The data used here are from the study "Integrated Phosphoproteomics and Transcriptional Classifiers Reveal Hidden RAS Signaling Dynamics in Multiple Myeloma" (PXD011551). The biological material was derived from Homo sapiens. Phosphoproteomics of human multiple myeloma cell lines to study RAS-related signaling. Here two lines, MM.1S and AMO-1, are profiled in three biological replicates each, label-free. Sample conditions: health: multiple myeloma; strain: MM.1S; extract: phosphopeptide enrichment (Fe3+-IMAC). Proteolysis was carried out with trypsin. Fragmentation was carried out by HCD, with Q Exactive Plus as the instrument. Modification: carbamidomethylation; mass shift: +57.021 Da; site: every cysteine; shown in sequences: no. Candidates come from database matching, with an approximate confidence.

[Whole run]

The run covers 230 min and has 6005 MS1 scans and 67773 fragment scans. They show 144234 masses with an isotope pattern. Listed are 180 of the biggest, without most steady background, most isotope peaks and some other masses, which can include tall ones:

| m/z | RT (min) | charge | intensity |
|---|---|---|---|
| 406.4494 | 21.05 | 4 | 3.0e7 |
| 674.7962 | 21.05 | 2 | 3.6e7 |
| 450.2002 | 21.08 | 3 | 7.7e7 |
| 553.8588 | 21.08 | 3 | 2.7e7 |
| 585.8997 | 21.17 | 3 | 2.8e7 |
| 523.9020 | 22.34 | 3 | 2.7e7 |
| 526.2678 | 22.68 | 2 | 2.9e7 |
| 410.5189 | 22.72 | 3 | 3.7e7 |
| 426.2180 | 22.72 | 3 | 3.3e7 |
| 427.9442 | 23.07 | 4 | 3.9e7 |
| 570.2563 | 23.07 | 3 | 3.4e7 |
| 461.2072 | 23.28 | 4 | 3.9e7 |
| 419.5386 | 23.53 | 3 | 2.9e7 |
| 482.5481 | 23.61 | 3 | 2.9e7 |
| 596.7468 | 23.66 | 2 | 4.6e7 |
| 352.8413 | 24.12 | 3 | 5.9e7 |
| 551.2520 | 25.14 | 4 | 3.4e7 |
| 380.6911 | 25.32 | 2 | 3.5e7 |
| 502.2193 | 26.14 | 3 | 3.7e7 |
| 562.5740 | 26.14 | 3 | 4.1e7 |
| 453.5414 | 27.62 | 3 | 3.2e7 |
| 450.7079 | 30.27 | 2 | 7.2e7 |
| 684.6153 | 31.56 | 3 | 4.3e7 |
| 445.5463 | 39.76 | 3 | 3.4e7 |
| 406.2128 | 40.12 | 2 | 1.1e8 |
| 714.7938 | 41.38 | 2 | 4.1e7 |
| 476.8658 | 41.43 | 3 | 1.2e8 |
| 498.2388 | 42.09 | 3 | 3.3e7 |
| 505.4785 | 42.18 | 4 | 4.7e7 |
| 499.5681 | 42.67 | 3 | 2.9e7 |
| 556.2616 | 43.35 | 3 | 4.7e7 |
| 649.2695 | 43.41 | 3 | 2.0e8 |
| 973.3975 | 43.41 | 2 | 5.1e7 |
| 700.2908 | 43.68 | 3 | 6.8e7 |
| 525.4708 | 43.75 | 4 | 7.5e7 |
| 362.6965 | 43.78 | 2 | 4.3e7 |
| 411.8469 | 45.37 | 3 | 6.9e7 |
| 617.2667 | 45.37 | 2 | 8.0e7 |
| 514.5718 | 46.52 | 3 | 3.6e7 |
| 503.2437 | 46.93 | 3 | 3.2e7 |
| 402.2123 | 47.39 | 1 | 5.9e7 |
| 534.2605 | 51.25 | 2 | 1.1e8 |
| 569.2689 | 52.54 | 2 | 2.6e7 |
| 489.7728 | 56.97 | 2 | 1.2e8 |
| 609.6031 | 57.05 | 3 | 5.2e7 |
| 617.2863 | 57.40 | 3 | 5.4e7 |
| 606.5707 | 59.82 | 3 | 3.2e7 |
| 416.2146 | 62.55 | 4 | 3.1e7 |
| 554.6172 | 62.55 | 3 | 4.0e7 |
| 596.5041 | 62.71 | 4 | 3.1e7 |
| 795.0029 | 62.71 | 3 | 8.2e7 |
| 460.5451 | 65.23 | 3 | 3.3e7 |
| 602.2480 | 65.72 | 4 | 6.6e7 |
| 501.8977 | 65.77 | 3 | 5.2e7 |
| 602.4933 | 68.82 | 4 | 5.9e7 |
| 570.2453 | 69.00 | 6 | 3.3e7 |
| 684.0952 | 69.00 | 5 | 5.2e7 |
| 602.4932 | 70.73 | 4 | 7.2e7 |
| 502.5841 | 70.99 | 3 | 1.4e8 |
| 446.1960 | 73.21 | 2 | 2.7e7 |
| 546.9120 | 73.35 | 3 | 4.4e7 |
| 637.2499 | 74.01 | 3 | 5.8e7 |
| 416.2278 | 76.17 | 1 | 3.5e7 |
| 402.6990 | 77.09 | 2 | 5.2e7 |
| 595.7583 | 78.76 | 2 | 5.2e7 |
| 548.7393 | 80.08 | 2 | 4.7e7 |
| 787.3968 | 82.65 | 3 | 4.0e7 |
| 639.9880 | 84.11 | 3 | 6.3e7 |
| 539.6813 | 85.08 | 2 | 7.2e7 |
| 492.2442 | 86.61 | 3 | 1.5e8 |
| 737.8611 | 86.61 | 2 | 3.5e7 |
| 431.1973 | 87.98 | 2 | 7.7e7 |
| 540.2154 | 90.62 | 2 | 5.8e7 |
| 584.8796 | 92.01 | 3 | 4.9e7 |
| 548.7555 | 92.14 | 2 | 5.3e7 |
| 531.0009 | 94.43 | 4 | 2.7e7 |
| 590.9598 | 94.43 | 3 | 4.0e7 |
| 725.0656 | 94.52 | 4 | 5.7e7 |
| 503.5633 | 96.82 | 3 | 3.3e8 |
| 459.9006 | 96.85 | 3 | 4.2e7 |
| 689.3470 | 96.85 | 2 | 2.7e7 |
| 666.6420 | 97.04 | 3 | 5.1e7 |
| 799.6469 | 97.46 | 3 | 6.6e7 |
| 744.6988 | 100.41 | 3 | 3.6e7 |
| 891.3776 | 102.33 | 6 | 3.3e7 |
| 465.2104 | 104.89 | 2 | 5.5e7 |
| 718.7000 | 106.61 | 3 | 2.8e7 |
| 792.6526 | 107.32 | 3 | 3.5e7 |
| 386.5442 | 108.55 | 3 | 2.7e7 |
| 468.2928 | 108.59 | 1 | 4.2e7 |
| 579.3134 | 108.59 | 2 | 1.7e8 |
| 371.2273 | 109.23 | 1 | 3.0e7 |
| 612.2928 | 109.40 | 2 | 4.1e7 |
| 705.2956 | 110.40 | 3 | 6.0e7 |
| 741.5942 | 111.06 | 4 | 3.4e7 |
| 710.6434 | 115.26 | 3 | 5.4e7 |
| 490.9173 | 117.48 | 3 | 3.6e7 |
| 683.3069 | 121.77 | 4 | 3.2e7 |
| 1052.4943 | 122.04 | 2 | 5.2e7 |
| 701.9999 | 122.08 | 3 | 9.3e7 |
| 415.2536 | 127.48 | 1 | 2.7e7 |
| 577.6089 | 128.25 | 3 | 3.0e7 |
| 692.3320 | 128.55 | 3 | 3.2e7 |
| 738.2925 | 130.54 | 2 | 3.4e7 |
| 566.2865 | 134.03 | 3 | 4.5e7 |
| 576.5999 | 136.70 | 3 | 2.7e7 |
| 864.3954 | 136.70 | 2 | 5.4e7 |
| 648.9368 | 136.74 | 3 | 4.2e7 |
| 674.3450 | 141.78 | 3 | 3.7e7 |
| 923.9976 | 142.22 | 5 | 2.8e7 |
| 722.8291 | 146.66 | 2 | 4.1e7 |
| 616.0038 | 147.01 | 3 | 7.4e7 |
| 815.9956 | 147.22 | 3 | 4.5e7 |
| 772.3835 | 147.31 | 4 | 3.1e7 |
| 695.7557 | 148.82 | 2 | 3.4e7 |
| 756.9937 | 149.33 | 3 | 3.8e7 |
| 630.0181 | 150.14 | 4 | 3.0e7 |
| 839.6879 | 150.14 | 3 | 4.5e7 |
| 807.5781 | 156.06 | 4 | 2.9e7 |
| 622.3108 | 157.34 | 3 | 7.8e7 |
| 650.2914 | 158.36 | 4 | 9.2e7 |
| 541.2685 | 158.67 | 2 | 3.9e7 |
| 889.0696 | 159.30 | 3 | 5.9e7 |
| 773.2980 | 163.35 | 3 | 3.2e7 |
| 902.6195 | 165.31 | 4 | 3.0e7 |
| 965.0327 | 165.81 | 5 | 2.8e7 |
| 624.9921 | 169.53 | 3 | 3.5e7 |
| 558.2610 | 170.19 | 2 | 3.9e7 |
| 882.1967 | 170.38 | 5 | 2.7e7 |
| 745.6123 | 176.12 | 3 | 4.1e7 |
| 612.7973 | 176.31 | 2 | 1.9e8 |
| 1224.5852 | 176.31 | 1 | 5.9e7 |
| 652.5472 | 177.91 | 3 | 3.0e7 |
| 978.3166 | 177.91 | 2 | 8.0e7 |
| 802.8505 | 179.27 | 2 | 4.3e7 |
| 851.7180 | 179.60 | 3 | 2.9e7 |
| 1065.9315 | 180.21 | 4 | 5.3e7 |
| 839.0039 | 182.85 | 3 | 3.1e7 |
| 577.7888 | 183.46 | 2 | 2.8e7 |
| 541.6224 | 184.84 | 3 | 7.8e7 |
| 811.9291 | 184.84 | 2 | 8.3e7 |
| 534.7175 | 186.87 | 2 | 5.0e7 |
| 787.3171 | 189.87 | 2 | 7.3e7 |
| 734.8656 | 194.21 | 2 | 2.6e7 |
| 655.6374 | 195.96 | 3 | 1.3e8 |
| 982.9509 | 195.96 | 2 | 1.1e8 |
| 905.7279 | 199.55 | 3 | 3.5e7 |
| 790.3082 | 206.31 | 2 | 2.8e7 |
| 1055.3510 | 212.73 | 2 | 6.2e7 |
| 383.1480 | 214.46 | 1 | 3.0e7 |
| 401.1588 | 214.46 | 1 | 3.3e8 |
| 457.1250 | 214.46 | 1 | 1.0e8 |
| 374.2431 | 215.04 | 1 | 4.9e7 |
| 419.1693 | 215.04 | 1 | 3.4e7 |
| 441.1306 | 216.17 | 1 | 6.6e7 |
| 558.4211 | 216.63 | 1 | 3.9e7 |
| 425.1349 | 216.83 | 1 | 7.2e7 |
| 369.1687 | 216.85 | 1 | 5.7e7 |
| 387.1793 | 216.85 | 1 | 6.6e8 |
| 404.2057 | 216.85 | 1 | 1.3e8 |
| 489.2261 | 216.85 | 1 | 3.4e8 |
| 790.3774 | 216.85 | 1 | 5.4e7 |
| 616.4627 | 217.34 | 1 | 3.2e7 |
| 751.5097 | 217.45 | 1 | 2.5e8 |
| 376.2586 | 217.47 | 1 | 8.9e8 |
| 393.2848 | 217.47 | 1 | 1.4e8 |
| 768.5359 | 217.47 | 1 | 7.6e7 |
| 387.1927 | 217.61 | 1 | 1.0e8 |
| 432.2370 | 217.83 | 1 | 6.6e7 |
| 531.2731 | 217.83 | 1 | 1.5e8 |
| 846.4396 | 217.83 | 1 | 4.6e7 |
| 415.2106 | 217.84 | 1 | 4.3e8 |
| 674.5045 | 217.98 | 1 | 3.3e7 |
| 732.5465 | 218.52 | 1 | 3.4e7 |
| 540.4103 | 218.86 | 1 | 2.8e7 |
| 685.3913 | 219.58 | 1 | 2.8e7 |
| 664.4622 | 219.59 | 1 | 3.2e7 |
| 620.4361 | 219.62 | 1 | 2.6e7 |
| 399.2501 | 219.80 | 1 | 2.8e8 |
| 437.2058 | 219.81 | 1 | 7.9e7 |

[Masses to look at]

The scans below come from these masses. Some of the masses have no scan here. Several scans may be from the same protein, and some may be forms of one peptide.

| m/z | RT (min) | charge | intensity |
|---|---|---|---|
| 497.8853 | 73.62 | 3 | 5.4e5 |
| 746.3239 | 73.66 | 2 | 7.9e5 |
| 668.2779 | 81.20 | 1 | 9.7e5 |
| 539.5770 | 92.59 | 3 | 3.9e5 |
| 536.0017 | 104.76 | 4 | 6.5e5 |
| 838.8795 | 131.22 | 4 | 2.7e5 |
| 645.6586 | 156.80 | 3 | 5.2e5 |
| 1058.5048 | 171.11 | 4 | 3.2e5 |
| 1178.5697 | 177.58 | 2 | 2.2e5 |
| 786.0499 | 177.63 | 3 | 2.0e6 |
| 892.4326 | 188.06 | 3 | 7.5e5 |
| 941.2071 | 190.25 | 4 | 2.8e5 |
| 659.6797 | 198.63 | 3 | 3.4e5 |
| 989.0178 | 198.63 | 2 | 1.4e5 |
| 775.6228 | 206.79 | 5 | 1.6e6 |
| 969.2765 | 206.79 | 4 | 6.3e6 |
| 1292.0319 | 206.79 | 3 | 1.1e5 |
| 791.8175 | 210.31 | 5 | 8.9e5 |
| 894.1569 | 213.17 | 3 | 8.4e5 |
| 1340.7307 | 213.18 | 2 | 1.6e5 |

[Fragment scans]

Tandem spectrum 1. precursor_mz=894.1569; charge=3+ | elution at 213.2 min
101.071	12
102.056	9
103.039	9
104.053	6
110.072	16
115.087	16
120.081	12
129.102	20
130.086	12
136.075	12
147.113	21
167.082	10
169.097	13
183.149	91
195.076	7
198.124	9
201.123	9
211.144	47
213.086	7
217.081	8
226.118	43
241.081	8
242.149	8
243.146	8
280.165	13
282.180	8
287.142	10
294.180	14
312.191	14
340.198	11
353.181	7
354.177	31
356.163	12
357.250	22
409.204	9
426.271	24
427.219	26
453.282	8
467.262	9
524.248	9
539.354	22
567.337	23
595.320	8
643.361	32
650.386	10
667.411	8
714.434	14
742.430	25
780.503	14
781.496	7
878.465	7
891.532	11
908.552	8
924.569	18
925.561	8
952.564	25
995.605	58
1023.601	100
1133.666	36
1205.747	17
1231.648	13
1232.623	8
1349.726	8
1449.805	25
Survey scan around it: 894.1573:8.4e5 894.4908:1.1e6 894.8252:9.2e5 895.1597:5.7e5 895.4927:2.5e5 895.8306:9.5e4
Peptide: (+42.01)-MLSLRVPLAPITDPQQLQLS(+79.97)PLK
Probability: 0.99
Other contenders: none in contention
Protein: Ribonucleoside-diphosphate reductase subunit M2 (RRM2, P31350)
Ion assignments:
147.11  y_1
357.25  y_3
524.25  y_4
878.47  y_7
1231.65  y_10
287.14  b_2
643.36  b_5
742.43  b_6
952.56  b_8
1023.60  b_9
1449.81  b_13
129.10  y_1-H2O
130.09  y_1-NH3
426.27  y_4-H3PO4
539.35  y_5-H3PO4
667.41  y_6-H3PO4
780.50  y_7-H3PO4
908.55  y_8-H3PO4
1133.67  y_10-H3PO4
567.34  y_10-H3PO4²⁺
1349.73  y_12-H3PO4
356.16  b_3-H2O
714.43  a_6
924.57  a_8
995.61  a_9
169.10  int(AP)
183.15  int(PL-CO)
198.12  int(PQ-CO)
201.12  int(LS)
211.14  int(PL)
213.09  int(DP)
217.08  int(TD)
226.12  int(PQ)
242.15  int(QL)
282.18  int(PLA)
294.18  int(PIT-H2O)
312.19  int(PIT)
354.18  int(PQQ)
427.22  int(PITD)
467.26  int(PQQL)
595.32  int(PQQLQ)
101.07  imm. Q
104.05  imm. M

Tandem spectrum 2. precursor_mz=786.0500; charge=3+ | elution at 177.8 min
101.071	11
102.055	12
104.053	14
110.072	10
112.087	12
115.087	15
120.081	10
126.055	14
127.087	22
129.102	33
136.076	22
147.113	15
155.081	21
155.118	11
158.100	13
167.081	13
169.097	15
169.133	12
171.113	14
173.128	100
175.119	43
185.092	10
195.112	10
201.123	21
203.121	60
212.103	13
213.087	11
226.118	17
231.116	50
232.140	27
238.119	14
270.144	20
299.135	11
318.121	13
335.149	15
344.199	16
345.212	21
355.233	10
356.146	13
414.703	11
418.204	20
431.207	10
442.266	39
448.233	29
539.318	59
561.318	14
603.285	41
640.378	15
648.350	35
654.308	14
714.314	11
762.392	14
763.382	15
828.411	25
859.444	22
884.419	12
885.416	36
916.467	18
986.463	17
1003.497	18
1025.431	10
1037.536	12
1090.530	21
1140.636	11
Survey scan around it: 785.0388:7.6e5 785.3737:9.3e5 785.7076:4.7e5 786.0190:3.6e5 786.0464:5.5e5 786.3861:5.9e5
Peptide: SIS(+79.97)LTRPGSSSLSSGPNSILCR
Probability: 0.65
Other contenders: SISLT(+79.97)RPGSSSLSSGPNSILCR 0.10; SISLTRPGSSS(+79.97)LSSGPNSILCR 0.05; S(+79.97)ISLTRPGSSSLSSGPNSILCR 0.05
Protein: Pleckstrin homology domain-containing family A member 2 (PLEKHA2, Q9HB19)
Ion assignments (best match):
175.12  y_1
335.15  y_2
448.23  y_3
561.32  y_4
648.35  y_5
762.39  y_6
859.44  y_7
916.47  y_8
1003.50  y_9
1090.53  y_10
201.12  b_2
418.20  b_7²⁺
318.12  y_2-NH3
431.21  y_3-NH3
986.46  y_9-NH3
270.14  b_3-H3PO4
640.38  b_6-H3PO4
173.13  a_2
299.14  int(PNS)
112.09  imm. R-NH3

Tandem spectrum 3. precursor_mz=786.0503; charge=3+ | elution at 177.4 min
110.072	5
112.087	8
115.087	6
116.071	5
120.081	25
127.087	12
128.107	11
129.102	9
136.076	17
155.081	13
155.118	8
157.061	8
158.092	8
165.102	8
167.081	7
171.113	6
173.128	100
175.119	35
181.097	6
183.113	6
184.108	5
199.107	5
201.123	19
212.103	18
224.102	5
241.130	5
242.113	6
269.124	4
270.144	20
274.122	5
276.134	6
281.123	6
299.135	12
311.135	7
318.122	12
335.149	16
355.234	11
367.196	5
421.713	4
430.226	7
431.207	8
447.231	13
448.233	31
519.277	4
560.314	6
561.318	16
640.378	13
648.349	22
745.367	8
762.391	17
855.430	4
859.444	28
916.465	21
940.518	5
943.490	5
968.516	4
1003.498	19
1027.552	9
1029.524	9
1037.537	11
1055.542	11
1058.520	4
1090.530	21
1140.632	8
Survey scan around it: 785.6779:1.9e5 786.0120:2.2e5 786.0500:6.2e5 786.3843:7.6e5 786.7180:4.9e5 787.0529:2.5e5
Peptide: SIS(+79.97)LTRPGSSSLSSGPNSILCR
Probability: 0.45
Other contenders: SISLT(+79.97)RPGSSSLSSGPNSILCR 0.20; SISLTRPGS(+79.97)SSLSSGPNSILCR 0.15; SISLTRPGSS(+79.97)SLSSGPNSILCR 0.10
Protein: Pleckstrin homology domain-containing family A member 2 (PLEKHA2, Q9HB19)
Ion assignments (best match):
175.12  y_1
335.15  y_2
448.23  y_3
561.32  y_4
648.35  y_5
762.39  y_6
859.44  y_7
430.23  y_7²⁺
916.47  y_8
1003.50  y_9
1090.53  y_10
201.12  b_2
158.09  y_1-NH3
318.12  y_2-NH3
431.21  y_3-NH3
745.37  y_6-NH3
421.71  y_7-NH3²⁺
1029.52  y_20-H3PO4²⁺
183.11  b_2-H2O
270.14  b_3-H3PO4
640.38  b_6-H3PO4
968.52  b_10-H3PO4
1055.54  b_11-H3PO4
173.13  a_2
127.09  int(PG-CO)
155.08  int(PG)
184.11  int(PN-CO)
212.10  int(PN)
224.10  int(PGS-H2O)
242.11  int(PGS)
269.12  int(GPN)
274.12  int(LC)
281.12  int(PNS-H2O)
299.14  int(PNS)
112.09  imm. R-NH3

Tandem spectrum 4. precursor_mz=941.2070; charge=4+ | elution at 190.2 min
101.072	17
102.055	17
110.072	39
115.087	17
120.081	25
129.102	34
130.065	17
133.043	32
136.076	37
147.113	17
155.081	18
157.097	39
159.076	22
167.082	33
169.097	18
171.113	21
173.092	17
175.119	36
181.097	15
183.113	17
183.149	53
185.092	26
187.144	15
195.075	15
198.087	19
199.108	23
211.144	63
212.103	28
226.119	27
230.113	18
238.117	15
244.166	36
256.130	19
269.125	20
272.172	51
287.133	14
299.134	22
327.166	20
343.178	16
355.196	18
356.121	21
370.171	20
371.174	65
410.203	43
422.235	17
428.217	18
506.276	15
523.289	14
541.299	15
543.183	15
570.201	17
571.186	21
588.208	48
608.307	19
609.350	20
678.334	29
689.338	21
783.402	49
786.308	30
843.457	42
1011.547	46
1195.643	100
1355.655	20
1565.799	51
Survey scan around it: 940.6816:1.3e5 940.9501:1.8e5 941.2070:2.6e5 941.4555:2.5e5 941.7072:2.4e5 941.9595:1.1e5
Peptide: TMS(+79.97)DGNPTPTGATIISATGASALPLCPSPAPHSHLPR with an M+1 precursor
Probability: 0.50
Other contenders: T(+79.97)MSDGNPTPTGATIISATGASALPLCPSPAPHSHLPR with an M+1 precursor 0.20; TMSDGNPT(+79.97)PTGATIISATGASALPLCPSPAPHSHLPR with an M+1 precursor 0.10; none of these 0.20
Protein: Mitogen-activated protein kinase kinase kinase 21 (MAP3K21, Q5TCX8), if the peptide is right
Ion assignments (best match):
175.12  y_1
272.17  y_2
609.35  y_5
843.46  y_7
422.24  y_7²⁺
1011.55  y_9
506.28  y_9²⁺
1355.66  y_12
678.33  y_12²⁺
1565.80  y_14
783.40  y_14²⁺
588.21  b_6-H3PO4
786.31  b_8-H3PO4
212.10  int(TGA-H2O)
230.11  int(TGA)
238.12  int(PTG-H2O)
256.13  int(PTG)
269.13  int(GNP)
287.13  int(GASA)
327.17  int(PTGA)
370.17  int(GNPT)
371.17  int(PLC)
410.20  int(NPTP)
428.22  int(PTGAT)
541.30  int(PTGATI)
110.07  imm. H
133.04  imm. C(cam)

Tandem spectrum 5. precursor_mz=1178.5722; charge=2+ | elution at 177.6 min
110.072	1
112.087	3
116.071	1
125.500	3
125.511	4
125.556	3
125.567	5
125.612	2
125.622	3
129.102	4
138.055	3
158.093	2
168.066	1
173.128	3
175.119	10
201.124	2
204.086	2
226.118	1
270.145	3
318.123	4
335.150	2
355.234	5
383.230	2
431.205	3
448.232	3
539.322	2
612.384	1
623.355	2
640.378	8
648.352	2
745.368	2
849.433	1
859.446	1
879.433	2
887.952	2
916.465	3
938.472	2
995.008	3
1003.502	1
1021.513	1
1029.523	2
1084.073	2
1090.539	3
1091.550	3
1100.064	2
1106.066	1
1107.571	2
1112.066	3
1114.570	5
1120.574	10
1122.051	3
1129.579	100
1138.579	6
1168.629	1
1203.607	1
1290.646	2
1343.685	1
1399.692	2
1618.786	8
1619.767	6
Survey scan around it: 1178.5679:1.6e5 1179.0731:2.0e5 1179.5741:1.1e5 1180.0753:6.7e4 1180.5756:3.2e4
Peptide: SIS(+79.97)LTRPGSSSLSSGPNSILCR
Probability: 0.95
Other contenders: none in contention
Protein: Pleckstrin homology domain-containing family A member 2 (PLEKHA2, Q9HB19)
Ion assignments:
175.12  y_1
335.15  y_2
448.23  y_3
648.35  y_5
859.45  y_7
916.47  y_8
1003.50  y_9
1090.54  y_10
1203.61  y_11
1290.65  y_12
1618.79  y_16
887.95  y_17²⁺
938.47  y_18²⁺
995.01  y_19²⁺
201.12  b_2
158.09  y_1-NH3
318.12  y_2-NH3
431.21  y_3-NH3
745.37  y_6-NH3
879.43  y_17-NH3²⁺
1029.52  y_20-H3PO4²⁺
270.15  b_3-H3PO4
383.23  b_4-H3PO4
640.38  b_6-H3PO4
1168.63  b_12-H3PO4
849.43  b_18-H3PO4²⁺
173.13  a_2
1129.58  prec-H3PO4²⁺
112.09  imm. R-NH3
1091.55  y_10+i

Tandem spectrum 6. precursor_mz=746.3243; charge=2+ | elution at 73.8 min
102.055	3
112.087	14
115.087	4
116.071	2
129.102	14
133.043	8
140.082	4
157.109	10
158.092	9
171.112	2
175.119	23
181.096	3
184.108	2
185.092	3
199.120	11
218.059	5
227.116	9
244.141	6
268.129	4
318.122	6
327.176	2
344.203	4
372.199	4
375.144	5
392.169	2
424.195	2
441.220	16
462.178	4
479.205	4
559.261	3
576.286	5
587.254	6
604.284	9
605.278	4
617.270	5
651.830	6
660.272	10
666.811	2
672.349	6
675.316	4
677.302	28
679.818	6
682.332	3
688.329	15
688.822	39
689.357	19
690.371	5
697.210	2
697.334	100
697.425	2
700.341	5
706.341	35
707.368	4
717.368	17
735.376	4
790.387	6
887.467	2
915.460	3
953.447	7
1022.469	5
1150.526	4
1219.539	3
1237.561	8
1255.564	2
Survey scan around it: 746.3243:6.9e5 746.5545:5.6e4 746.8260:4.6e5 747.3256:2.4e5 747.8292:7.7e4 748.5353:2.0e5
Peptide: RSQS(+79.97)YIPTSGCR
Probability: 0.99
Other contenders: none in contention
Protein: Pleckstrin homology domain-containing family A member 2 (PLEKHA2, Q9HB19)
Ion assignments:
175.12  y_1
392.17  y_3
479.21  y_4
677.30  y_6
790.39  y_7
953.45  y_8
244.14  b_2
372.20  b_3
157.11  y_1-H2O
158.09  y_1-NH3
318.12  y_2-NH3
375.14  y_3-NH3
462.18  y_4-NH3
660.27  y_6-NH3
1022.47  y_9-H3PO4
1150.53  y_10-H3PO4
1237.56  y_11-H3PO4
227.12  b_2-NH3
441.22  b_4-H3PO4
604.28  b_5-H3PO4
717.37  b_6-H3PO4
915.46  b_8-H3PO4
1219.54  b_11-H3PO4
344.20  a_3
697.33  prec-H3PO4²⁺
218.06  int(GC)
112.09  imm. R-NH3
133.04  imm. C(cam)

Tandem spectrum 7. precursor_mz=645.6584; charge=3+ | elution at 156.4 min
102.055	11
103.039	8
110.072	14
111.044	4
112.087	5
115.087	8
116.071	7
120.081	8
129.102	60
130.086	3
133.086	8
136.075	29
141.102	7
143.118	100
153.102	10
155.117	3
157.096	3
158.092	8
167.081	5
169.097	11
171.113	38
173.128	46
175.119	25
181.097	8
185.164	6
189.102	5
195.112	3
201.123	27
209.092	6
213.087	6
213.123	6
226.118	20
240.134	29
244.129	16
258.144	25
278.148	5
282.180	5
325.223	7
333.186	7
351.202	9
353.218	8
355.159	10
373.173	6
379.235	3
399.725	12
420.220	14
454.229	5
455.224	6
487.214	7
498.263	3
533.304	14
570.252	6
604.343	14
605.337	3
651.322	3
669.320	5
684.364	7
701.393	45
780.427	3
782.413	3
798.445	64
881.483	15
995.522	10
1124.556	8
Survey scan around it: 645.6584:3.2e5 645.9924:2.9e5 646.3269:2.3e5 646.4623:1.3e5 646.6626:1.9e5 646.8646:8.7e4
Peptide: GLSLVDKENT(+79.97)PPALSGTR
Probability: 0.99
Other contenders: none in contention
Protein: Ribonucleoside-diphosphate reductase subunit M2 (RRM2, P31350)
Ion assignments:
175.12  y_1
333.19  y_3
420.22  y_4
533.30  y_5
604.34  y_6
701.39  y_7
351.20  y_7²⁺
798.45  y_8
399.73  y_8²⁺
171.11  b_2
258.14  b_3
158.09  y_1-NH3
684.36  y_7-NH3
780.43  y_8-H2O
881.48  y_9-H3PO4
995.52  y_10-H3PO4
498.26  y_10-H3PO4²⁺
153.10  b_2-H2O
240.13  b_3-H2O
353.22  b_4-H2O
143.12  a_2
141.10  int(PA-CO)
169.10  int(PA)
173.13  int(LS-CO)
195.11  int(PP)
201.12  int(LS)
244.13  int(DK)
282.18  int(PAL)
355.16  int(DKE-H2O)
373.17  int(DKE)
379.24  int(PPAL)
487.21  int(DKEN)
102.06  imm. E
112.09  imm. R-NH3

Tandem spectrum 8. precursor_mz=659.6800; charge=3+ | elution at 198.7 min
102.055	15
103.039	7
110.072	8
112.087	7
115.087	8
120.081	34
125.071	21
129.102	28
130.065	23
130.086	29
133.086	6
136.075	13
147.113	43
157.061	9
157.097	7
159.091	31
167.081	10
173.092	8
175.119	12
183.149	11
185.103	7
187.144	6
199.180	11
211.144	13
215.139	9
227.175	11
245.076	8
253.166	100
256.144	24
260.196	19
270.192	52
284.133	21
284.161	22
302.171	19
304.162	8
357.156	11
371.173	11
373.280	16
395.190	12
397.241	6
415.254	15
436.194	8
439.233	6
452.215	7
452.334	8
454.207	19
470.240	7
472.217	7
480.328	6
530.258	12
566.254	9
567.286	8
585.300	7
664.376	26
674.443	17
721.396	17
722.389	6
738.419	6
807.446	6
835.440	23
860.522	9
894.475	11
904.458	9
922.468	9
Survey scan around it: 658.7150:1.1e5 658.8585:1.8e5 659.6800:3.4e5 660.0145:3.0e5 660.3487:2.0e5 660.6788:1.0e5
Peptide: IRPLS(+79.97)DGNSPWSTILIK
Probability: 0.95
Other contenders: none in contention
Protein: Mitogen-activated protein kinase kinase kinase 21 (MAP3K21, Q5TCX8)
Ion assignments:
147.11  y_1
260.20  y_2
373.28  y_3
187.14  y_3²⁺
674.44  y_6
860.52  y_7
270.19  b_2
480.33  b_4
129.10  y_1-H2O
130.09  y_1-NH3
253.17  b_2-NH3
175.12  b_3-H2O²⁺
664.38  b_6-H3PO4
721.40  b_7-H3PO4
835.44  b_8-H3PO4
922.47  b_9-H3PO4
452.33  a_4
183.15  int(PL-CO)
199.18  int(IL-CO)
211.14  int(PL)
215.14  int(TI)
227.18  int(IL)
284.16  int(STI-H2O)
302.17  int(STI)
371.17  int(SPW)
415.25  int(STIL)
472.22  int(PWST)
585.30  int(PWSTI)
112.09  imm. R-NH3
159.09  imm. W

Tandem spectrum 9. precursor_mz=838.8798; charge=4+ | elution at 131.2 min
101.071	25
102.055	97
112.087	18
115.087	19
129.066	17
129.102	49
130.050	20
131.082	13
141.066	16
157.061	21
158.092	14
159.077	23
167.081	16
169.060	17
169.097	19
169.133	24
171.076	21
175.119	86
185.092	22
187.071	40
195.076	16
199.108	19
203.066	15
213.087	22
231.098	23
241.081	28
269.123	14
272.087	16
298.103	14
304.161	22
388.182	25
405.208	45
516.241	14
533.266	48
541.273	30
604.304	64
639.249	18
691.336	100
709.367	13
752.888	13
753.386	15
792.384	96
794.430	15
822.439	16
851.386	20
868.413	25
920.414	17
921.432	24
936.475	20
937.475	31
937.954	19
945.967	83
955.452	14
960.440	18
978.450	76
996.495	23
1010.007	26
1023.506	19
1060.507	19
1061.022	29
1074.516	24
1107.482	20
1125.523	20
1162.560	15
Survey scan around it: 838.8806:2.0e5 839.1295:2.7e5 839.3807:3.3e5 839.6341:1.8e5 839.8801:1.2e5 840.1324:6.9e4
Peptide: SDS(+79.97)IRPALNSPVERPSSDQEEGETSAQTER
Probability: 0.90
Other contenders: S(+79.97)DSIRPALNSPVERPSSDQEEGETSAQTER 0.05
Protein: E3 ubiquitin-protein ligase AMFR (AMFR, Q9UKV5)
Ion assignments (best match):
175.12  y_1
304.16  y_2
405.21  y_3
533.27  y_4
604.30  y_5
691.34  y_6
792.38  y_7
921.43  y_8
978.45  y_9
1107.48  y_10
203.07  b_2
639.25  b_5
920.41  b_8
158.09  y_1-NH3
388.18  y_3-NH3
516.24  y_4-NH3
960.44  y_9-H2O
272.09  b_3-H3PO4
541.27  b_5-H3PO4
709.37  b_7-H3PO4
822.44  b_8-H3PO4
752.89  b_14-H3PO4²⁺
945.97  b_18-H3PO4²⁺
1074.52  b_20-H3PO4²⁺
131.08  int(SA-CO)
141.07  int(SA-H2O)
159.08  int(SA)
167.08  int(SP-H2O)
169.06  int(EG-H2O)
169.10  int(PA)
185.09  int(SP)
187.07  int(EG)
213.09  int(ET-H2O)
231.10  int(ET)
101.07  imm. Q
102.06  imm. E
112.09  imm. R-NH3
753.39  b_14-H3PO4²⁺+i

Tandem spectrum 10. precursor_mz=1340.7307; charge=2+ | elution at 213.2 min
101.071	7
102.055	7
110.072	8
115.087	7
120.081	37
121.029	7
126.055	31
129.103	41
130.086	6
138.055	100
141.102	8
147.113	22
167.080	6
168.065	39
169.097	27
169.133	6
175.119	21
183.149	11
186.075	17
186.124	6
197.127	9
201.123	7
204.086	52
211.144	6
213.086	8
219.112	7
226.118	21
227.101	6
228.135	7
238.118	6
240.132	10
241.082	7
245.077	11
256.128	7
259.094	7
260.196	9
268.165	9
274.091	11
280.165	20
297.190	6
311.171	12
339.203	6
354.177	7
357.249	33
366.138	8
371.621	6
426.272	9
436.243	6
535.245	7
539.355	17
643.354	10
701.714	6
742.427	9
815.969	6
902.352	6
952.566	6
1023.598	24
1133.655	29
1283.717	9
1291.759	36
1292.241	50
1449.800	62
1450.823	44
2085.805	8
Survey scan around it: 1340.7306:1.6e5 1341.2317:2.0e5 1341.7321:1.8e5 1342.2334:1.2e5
The same neutral mass as scan 1, at another charge and at about the same time. Shared peaks include scan 1's b_5, b_6, b_8, b_9, b_13, y_1 and y_3.
Peptide: (+42.01)-MLSLRVPLAPITDPQQLQLS(+79.97)PLK
Probability: 0.90
Other contenders: none in contention
Protein: Ribonucleoside-diphosphate reductase subunit M2 (RRM2, P31350)
Ion assignments:
147.11  y_1
260.20  y_2
357.25  y_3
643.35  b_5
742.43  b_6
952.57  b_8
1023.60  b_9
1449.80  b_13
129.10  y_1-H2O
130.09  y_1-NH3
426.27  y_4-H3PO4
539.36  y_5-H3PO4
1133.66  y_10-H3PO4
815.97  y_15-H3PO4²⁺
354.18  int(PQQ)
101.07  imm. Q

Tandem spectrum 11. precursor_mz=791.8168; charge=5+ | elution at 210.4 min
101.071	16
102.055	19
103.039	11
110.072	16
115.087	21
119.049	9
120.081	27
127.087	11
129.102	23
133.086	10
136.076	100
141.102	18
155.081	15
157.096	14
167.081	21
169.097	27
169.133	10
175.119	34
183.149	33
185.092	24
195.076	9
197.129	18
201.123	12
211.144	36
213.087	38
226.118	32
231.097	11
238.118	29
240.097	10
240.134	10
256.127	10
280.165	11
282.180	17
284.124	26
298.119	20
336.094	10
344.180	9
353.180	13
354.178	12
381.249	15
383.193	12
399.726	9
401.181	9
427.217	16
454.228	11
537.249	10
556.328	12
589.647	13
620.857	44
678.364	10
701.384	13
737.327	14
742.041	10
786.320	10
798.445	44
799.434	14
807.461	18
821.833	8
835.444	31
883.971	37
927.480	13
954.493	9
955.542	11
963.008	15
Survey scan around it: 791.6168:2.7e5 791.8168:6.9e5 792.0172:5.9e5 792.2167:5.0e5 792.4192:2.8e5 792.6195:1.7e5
Peptide: VPLAPITDPQQLQLS(+79.97)PLKGLSLVDKENT(+79.97)PPALSGTR with an M+1 precursor
Probability: 0.35
Other contenders: VPLAPITDPQQLQLS(+79.97)PLKGLS(+79.97)LVDKENTPPALSGTR with an M+1 precursor 0.15; none of these 0.50
Protein: Ribonucleoside-diphosphate reductase subunit M2 (RRM2, P31350), if the peptide is right
Ion assignments (best match):
175.12  y_1
798.45  y_8
399.73  y_8²⁺
197.13  b_2
381.25  b_4
807.46  b_8
169.13  a_2
101.07  imm. Q
102.06  imm. E

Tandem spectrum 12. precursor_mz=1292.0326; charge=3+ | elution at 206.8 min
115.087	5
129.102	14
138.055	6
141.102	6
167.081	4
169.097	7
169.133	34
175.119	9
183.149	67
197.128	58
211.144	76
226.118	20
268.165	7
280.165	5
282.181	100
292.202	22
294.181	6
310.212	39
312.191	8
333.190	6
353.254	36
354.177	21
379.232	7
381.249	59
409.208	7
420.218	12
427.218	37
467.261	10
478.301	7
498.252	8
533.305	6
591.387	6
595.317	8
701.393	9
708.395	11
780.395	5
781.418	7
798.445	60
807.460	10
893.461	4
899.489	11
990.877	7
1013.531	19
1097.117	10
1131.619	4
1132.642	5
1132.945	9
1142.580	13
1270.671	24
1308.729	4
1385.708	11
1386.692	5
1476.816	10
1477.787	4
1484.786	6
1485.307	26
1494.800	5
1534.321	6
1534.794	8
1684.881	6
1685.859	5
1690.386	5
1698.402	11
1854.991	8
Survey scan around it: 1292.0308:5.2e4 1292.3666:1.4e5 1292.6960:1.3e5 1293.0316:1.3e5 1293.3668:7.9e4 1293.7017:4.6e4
Relative to scan 7, the neutral mass is about 1939.12 Da heavier. The peaks in common include that scan's y_1, y_3, y_4, y_5, y_7 and y_8.
Peptide: VPLAPITDPQQLQLS(+79.97)PLKGLSLVDKENTPPALSGTR
Probability: 0.99
Other contenders: none in contention
Protein: Ribonucleoside-diphosphate reductase subunit M2 (RRM2, P31350)
Ion assignments:
175.12  y_1
333.19  y_3
420.22  y_4
533.31  y_5
701.39  y_7
798.45  y_8
899.49  y_9
1013.53  y_10
1142.58  y_11
1270.67  y_12
1385.71  y_13
1484.79  y_14
1684.88  y_16
1854.99  y_18
1097.12  y_21²⁺
1534.32  y_28²⁺
197.13  b_2
310.21  b_3
381.25  b_4
478.30  b_5
591.39  b_6
807.46  b_8
781.42  y_8-NH3
1131.62  y_22-H3PO4²⁺
1308.73  y_25-H3PO4²⁺
1485.31  y_28-H3PO4²⁺
1690.39  y_31-NH3²⁺
292.20  b_3-H2O
169.13  a_2
353.25  a_4
141.10  int(AP-CO)
169.10  int(AP)
183.15  int(PL-CO)
211.14  int(PL)
226.12  int(PQ)
282.18  int(PLA)
294.18  int(PIT-H2O)
312.19  int(PIT)
354.18  int(PQQ)
379.23  int(PLAP)
427.22  int(PITD)
467.26  int(PQQL)
595.32  int(PQQLQ)

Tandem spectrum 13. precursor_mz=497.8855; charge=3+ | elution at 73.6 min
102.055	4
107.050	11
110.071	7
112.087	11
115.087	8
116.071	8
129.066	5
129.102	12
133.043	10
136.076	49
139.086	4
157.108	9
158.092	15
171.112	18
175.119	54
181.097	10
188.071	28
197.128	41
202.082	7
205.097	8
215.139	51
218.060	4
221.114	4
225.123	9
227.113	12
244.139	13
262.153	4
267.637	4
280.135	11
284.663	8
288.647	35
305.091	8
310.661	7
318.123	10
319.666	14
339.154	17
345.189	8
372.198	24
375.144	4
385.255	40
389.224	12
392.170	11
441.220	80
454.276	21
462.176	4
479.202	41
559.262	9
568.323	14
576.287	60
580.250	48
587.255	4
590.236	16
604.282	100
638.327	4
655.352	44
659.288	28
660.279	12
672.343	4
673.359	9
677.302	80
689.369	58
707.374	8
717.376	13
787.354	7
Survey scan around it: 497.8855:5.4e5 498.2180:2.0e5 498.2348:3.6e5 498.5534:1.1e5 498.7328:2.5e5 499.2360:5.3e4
The same neutral mass as scan 6, at another charge and at about the same time. The peaks in common include scan 6's b_2, b_3, y_1, y_3, y_4 and y_6.
Peptide: RSQS(+79.97)YIPTSGCR
Probability: 0.99
Other contenders: none in contention
Protein: Pleckstrin homology domain-containing family A member 2 (PLEKHA2, Q9HB19)
Ion assignments:
175.12  y_1
392.17  y_3
479.20  y_4
580.25  y_5
677.30  y_6
339.15  y_6²⁺
244.14  b_2
372.20  b_3
157.11  y_1-H2O
158.09  y_1-NH3
318.12  y_2-NH3
375.14  y_3-NH3
462.18  y_4-NH3
659.29  y_6-H2O
660.28  y_6-NH3
227.11  b_2-NH3
441.22  b_4-H3PO4
221.11  b_4-H3PO4²⁺
604.28  b_5-H3PO4
218.06  int(GC)
305.09  int(SGC)
112.09  imm. R-NH3
133.04  imm. C(cam)
136.08  imm. Y

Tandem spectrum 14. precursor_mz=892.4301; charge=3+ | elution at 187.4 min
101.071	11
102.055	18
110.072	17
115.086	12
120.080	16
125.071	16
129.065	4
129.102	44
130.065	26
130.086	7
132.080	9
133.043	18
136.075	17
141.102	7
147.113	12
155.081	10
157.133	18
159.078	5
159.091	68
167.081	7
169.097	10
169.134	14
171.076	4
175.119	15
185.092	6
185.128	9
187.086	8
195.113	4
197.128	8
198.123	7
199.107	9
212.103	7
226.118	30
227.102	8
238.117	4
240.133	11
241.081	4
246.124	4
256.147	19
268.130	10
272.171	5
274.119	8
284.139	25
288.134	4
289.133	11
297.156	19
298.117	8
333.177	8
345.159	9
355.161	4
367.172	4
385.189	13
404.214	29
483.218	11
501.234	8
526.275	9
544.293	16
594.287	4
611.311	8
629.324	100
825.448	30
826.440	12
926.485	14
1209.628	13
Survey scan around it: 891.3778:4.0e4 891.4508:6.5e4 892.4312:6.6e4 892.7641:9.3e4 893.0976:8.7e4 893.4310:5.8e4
Peptide: ALCKAPS(+79.97)VASSWQPWTPVPQAGEK
Probability: 0.30
Other contenders: ALCKAPSVASS(+79.97)WQPWTPVPQAGEK 0.30; ALCKAPSVAS(+79.97)SWQPWTPVPQAGEK 0.25
Protein: Pleckstrin homology domain-containing family A member 2 (PLEKHA2, Q9HB19)
Ion assignments (best match):
147.11  y_1
333.18  y_3
404.21  y_4
629.32  y_6
825.45  y_8
926.49  y_9
1209.63  y_11
185.13  b_2
345.16  b_3
544.29  b_5
129.10  y_1-H2O
130.09  y_1-NH3
611.31  y_6-H2O
526.28  b_5-H2O
157.13  a_2
297.16  int(PQA)
385.19  int(PWT)
483.22  int(PQAGE)
101.07  imm. Q
102.06  imm. E
133.04  imm. C(cam)
159.09  imm. W

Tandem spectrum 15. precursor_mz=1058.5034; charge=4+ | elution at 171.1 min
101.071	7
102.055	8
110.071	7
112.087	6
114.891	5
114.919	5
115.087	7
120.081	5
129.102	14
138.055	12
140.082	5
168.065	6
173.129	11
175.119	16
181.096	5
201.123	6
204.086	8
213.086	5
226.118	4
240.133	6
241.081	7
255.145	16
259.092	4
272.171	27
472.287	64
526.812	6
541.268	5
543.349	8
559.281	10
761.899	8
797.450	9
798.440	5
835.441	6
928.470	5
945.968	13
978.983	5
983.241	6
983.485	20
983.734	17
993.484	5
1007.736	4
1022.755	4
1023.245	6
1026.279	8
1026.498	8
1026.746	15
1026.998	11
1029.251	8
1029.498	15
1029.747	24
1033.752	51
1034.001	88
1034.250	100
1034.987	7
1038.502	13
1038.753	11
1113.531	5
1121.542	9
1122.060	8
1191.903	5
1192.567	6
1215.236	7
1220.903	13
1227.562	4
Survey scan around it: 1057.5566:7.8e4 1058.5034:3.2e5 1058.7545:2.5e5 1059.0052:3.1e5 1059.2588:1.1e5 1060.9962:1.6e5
Peptide: SDSIRPALNS(+79.97)PVERPSSDQEEGETSAQTERVPLDLSPR with an M+1 precursor
Probability: 0.50
Other contenders: SDSIRPALNSPVERPS(+79.97)SDQEEGETSAQTERVPLDLSPR with an M+1 precursor 0.15; SDSIRPALNSPVERPSS(+79.97)DQEEGETSAQTERVPLDLSPR with an M+1 precursor 0.15; S(+79.97)DSIRPALNSPVERPSSDQEEGETSAQTERVPLDLSPR with an M+1 precursor 0.10; none of these 0.10
Protein: E3 ubiquitin-protein ligase AMFR (AMFR, Q9UKV5)
Ion assignments (best match):
175.12  y_1
272.17  y_2
472.29  y_4
797.45  y_7
526.81  y_9²⁺
835.44  y_15²⁺
928.47  y_17²⁺
1121.54  y_20²⁺
1007.74  y_36⁴⁺
559.28  b_5
1215.24  b_33³⁺
255.15  y_2-NH3
541.27  b_5-H2O
945.97  b_18-H3PO4²⁺
1033.75  prec-H3PO4⁴⁺
101.07  imm. Q
102.06  imm. E
112.09  imm. R-NH3
1034.00  prec-H3PO4⁴⁺+i
1034.25  prec-H3PO4⁴⁺+2i

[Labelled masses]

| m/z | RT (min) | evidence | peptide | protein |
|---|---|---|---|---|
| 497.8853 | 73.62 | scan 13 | RSQS(+79.97)YIPTSGCR | PLEKHA2 |
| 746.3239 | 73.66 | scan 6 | RSQS(+79.97)YIPTSGCR | PLEKHA2 |
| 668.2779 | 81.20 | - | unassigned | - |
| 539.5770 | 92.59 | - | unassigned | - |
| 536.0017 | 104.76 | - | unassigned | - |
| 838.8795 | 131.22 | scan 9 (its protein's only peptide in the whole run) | SDS(+79.97)IRPALNSPVERPSSDQEEGETSAQTER (site uncertain) | AMFR (rests on one peptide) |
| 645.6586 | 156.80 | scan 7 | GLSLVDKENT(+79.97)PPALSGTR | RRM2 |
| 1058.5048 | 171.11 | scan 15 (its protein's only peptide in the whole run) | SDSIRPALNS(+79.97)PVERPSSDQEEGETSAQTERVPLDLSPR with an M+1 precursor (site uncertain) | AMFR (rests on one peptide) |
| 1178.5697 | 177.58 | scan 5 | SIS(+79.97)LTRPGSSSLSSGPNSILCR | PLEKHA2 |
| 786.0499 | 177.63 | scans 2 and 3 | SIS(+79.97)LTRPGSSSLSSGPNSILCR (site uncertain) | PLEKHA2 |
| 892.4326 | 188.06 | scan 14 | ALCKAPS(+79.97)VASSWQPWTPVPQAGEK (site uncertain) | PLEKHA2 |
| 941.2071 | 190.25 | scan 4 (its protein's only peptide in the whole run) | TMS(+79.97)DGNPTPTGATIISATGASALPLCPSPAPHSHLPR with an M+1 precursor (only a guess) | MAP3K21, if the peptide is right (rests on one peptide) |
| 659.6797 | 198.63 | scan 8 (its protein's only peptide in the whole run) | IRPLS(+79.97)DGNSPWSTILIK | MAP3K21 (rests on one peptide) |
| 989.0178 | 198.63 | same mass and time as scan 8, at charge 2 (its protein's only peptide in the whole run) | IRPLS(+79.97)DGNSPWSTILIK | MAP3K21 (rests on one peptide) |
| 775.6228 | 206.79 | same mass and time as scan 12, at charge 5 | VPLAPITDPQQLQLS(+79.97)PLKGLSLVDKENTPPALSGTR | RRM2 |
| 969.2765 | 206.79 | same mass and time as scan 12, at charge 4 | VPLAPITDPQQLQLS(+79.97)PLKGLSLVDKENTPPALSGTR | RRM2 |
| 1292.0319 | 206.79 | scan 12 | VPLAPITDPQQLQLS(+79.97)PLKGLSLVDKENTPPALSGTR | RRM2 |
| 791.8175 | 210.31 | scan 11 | VPLAPITDPQQLQLS(+79.97)PLKGLSLVDKENT(+79.97)PPALSGTR with an M+1 precursor (only a guess) | RRM2, if the peptide is right |
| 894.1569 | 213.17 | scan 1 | (+42.01)-MLSLRVPLAPITDPQQLQLS(+79.97)PLK | RRM2 |
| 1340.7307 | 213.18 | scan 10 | (+42.01)-MLSLRVPLAPITDPQQLQLS(+79.97)PLK | RRM2 |

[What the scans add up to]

- Scans 1, 7, 10 and 12: 3 peptides of Ribonucleoside-diphosphate reductase subunit M2 (RRM2, P31350). These scans cover residues 1-41 of its 389 residues. Scan 11 may belong here too.
- Scans 2, 3, 5, 6, 13 and 14: 3 peptides of Pleckstrin homology domain-containing family A member 2 (PLEKHA2, Q9HB19). These scans cover residues 181-192, 312-333 and 343-366 of its 425 residues.
- Scans 9 and 15: 2 peptides of E3 ubiquitin-protein ligase AMFR (AMFR, Q9UKV5). These scans cover residues 507-544 of its 643 residues.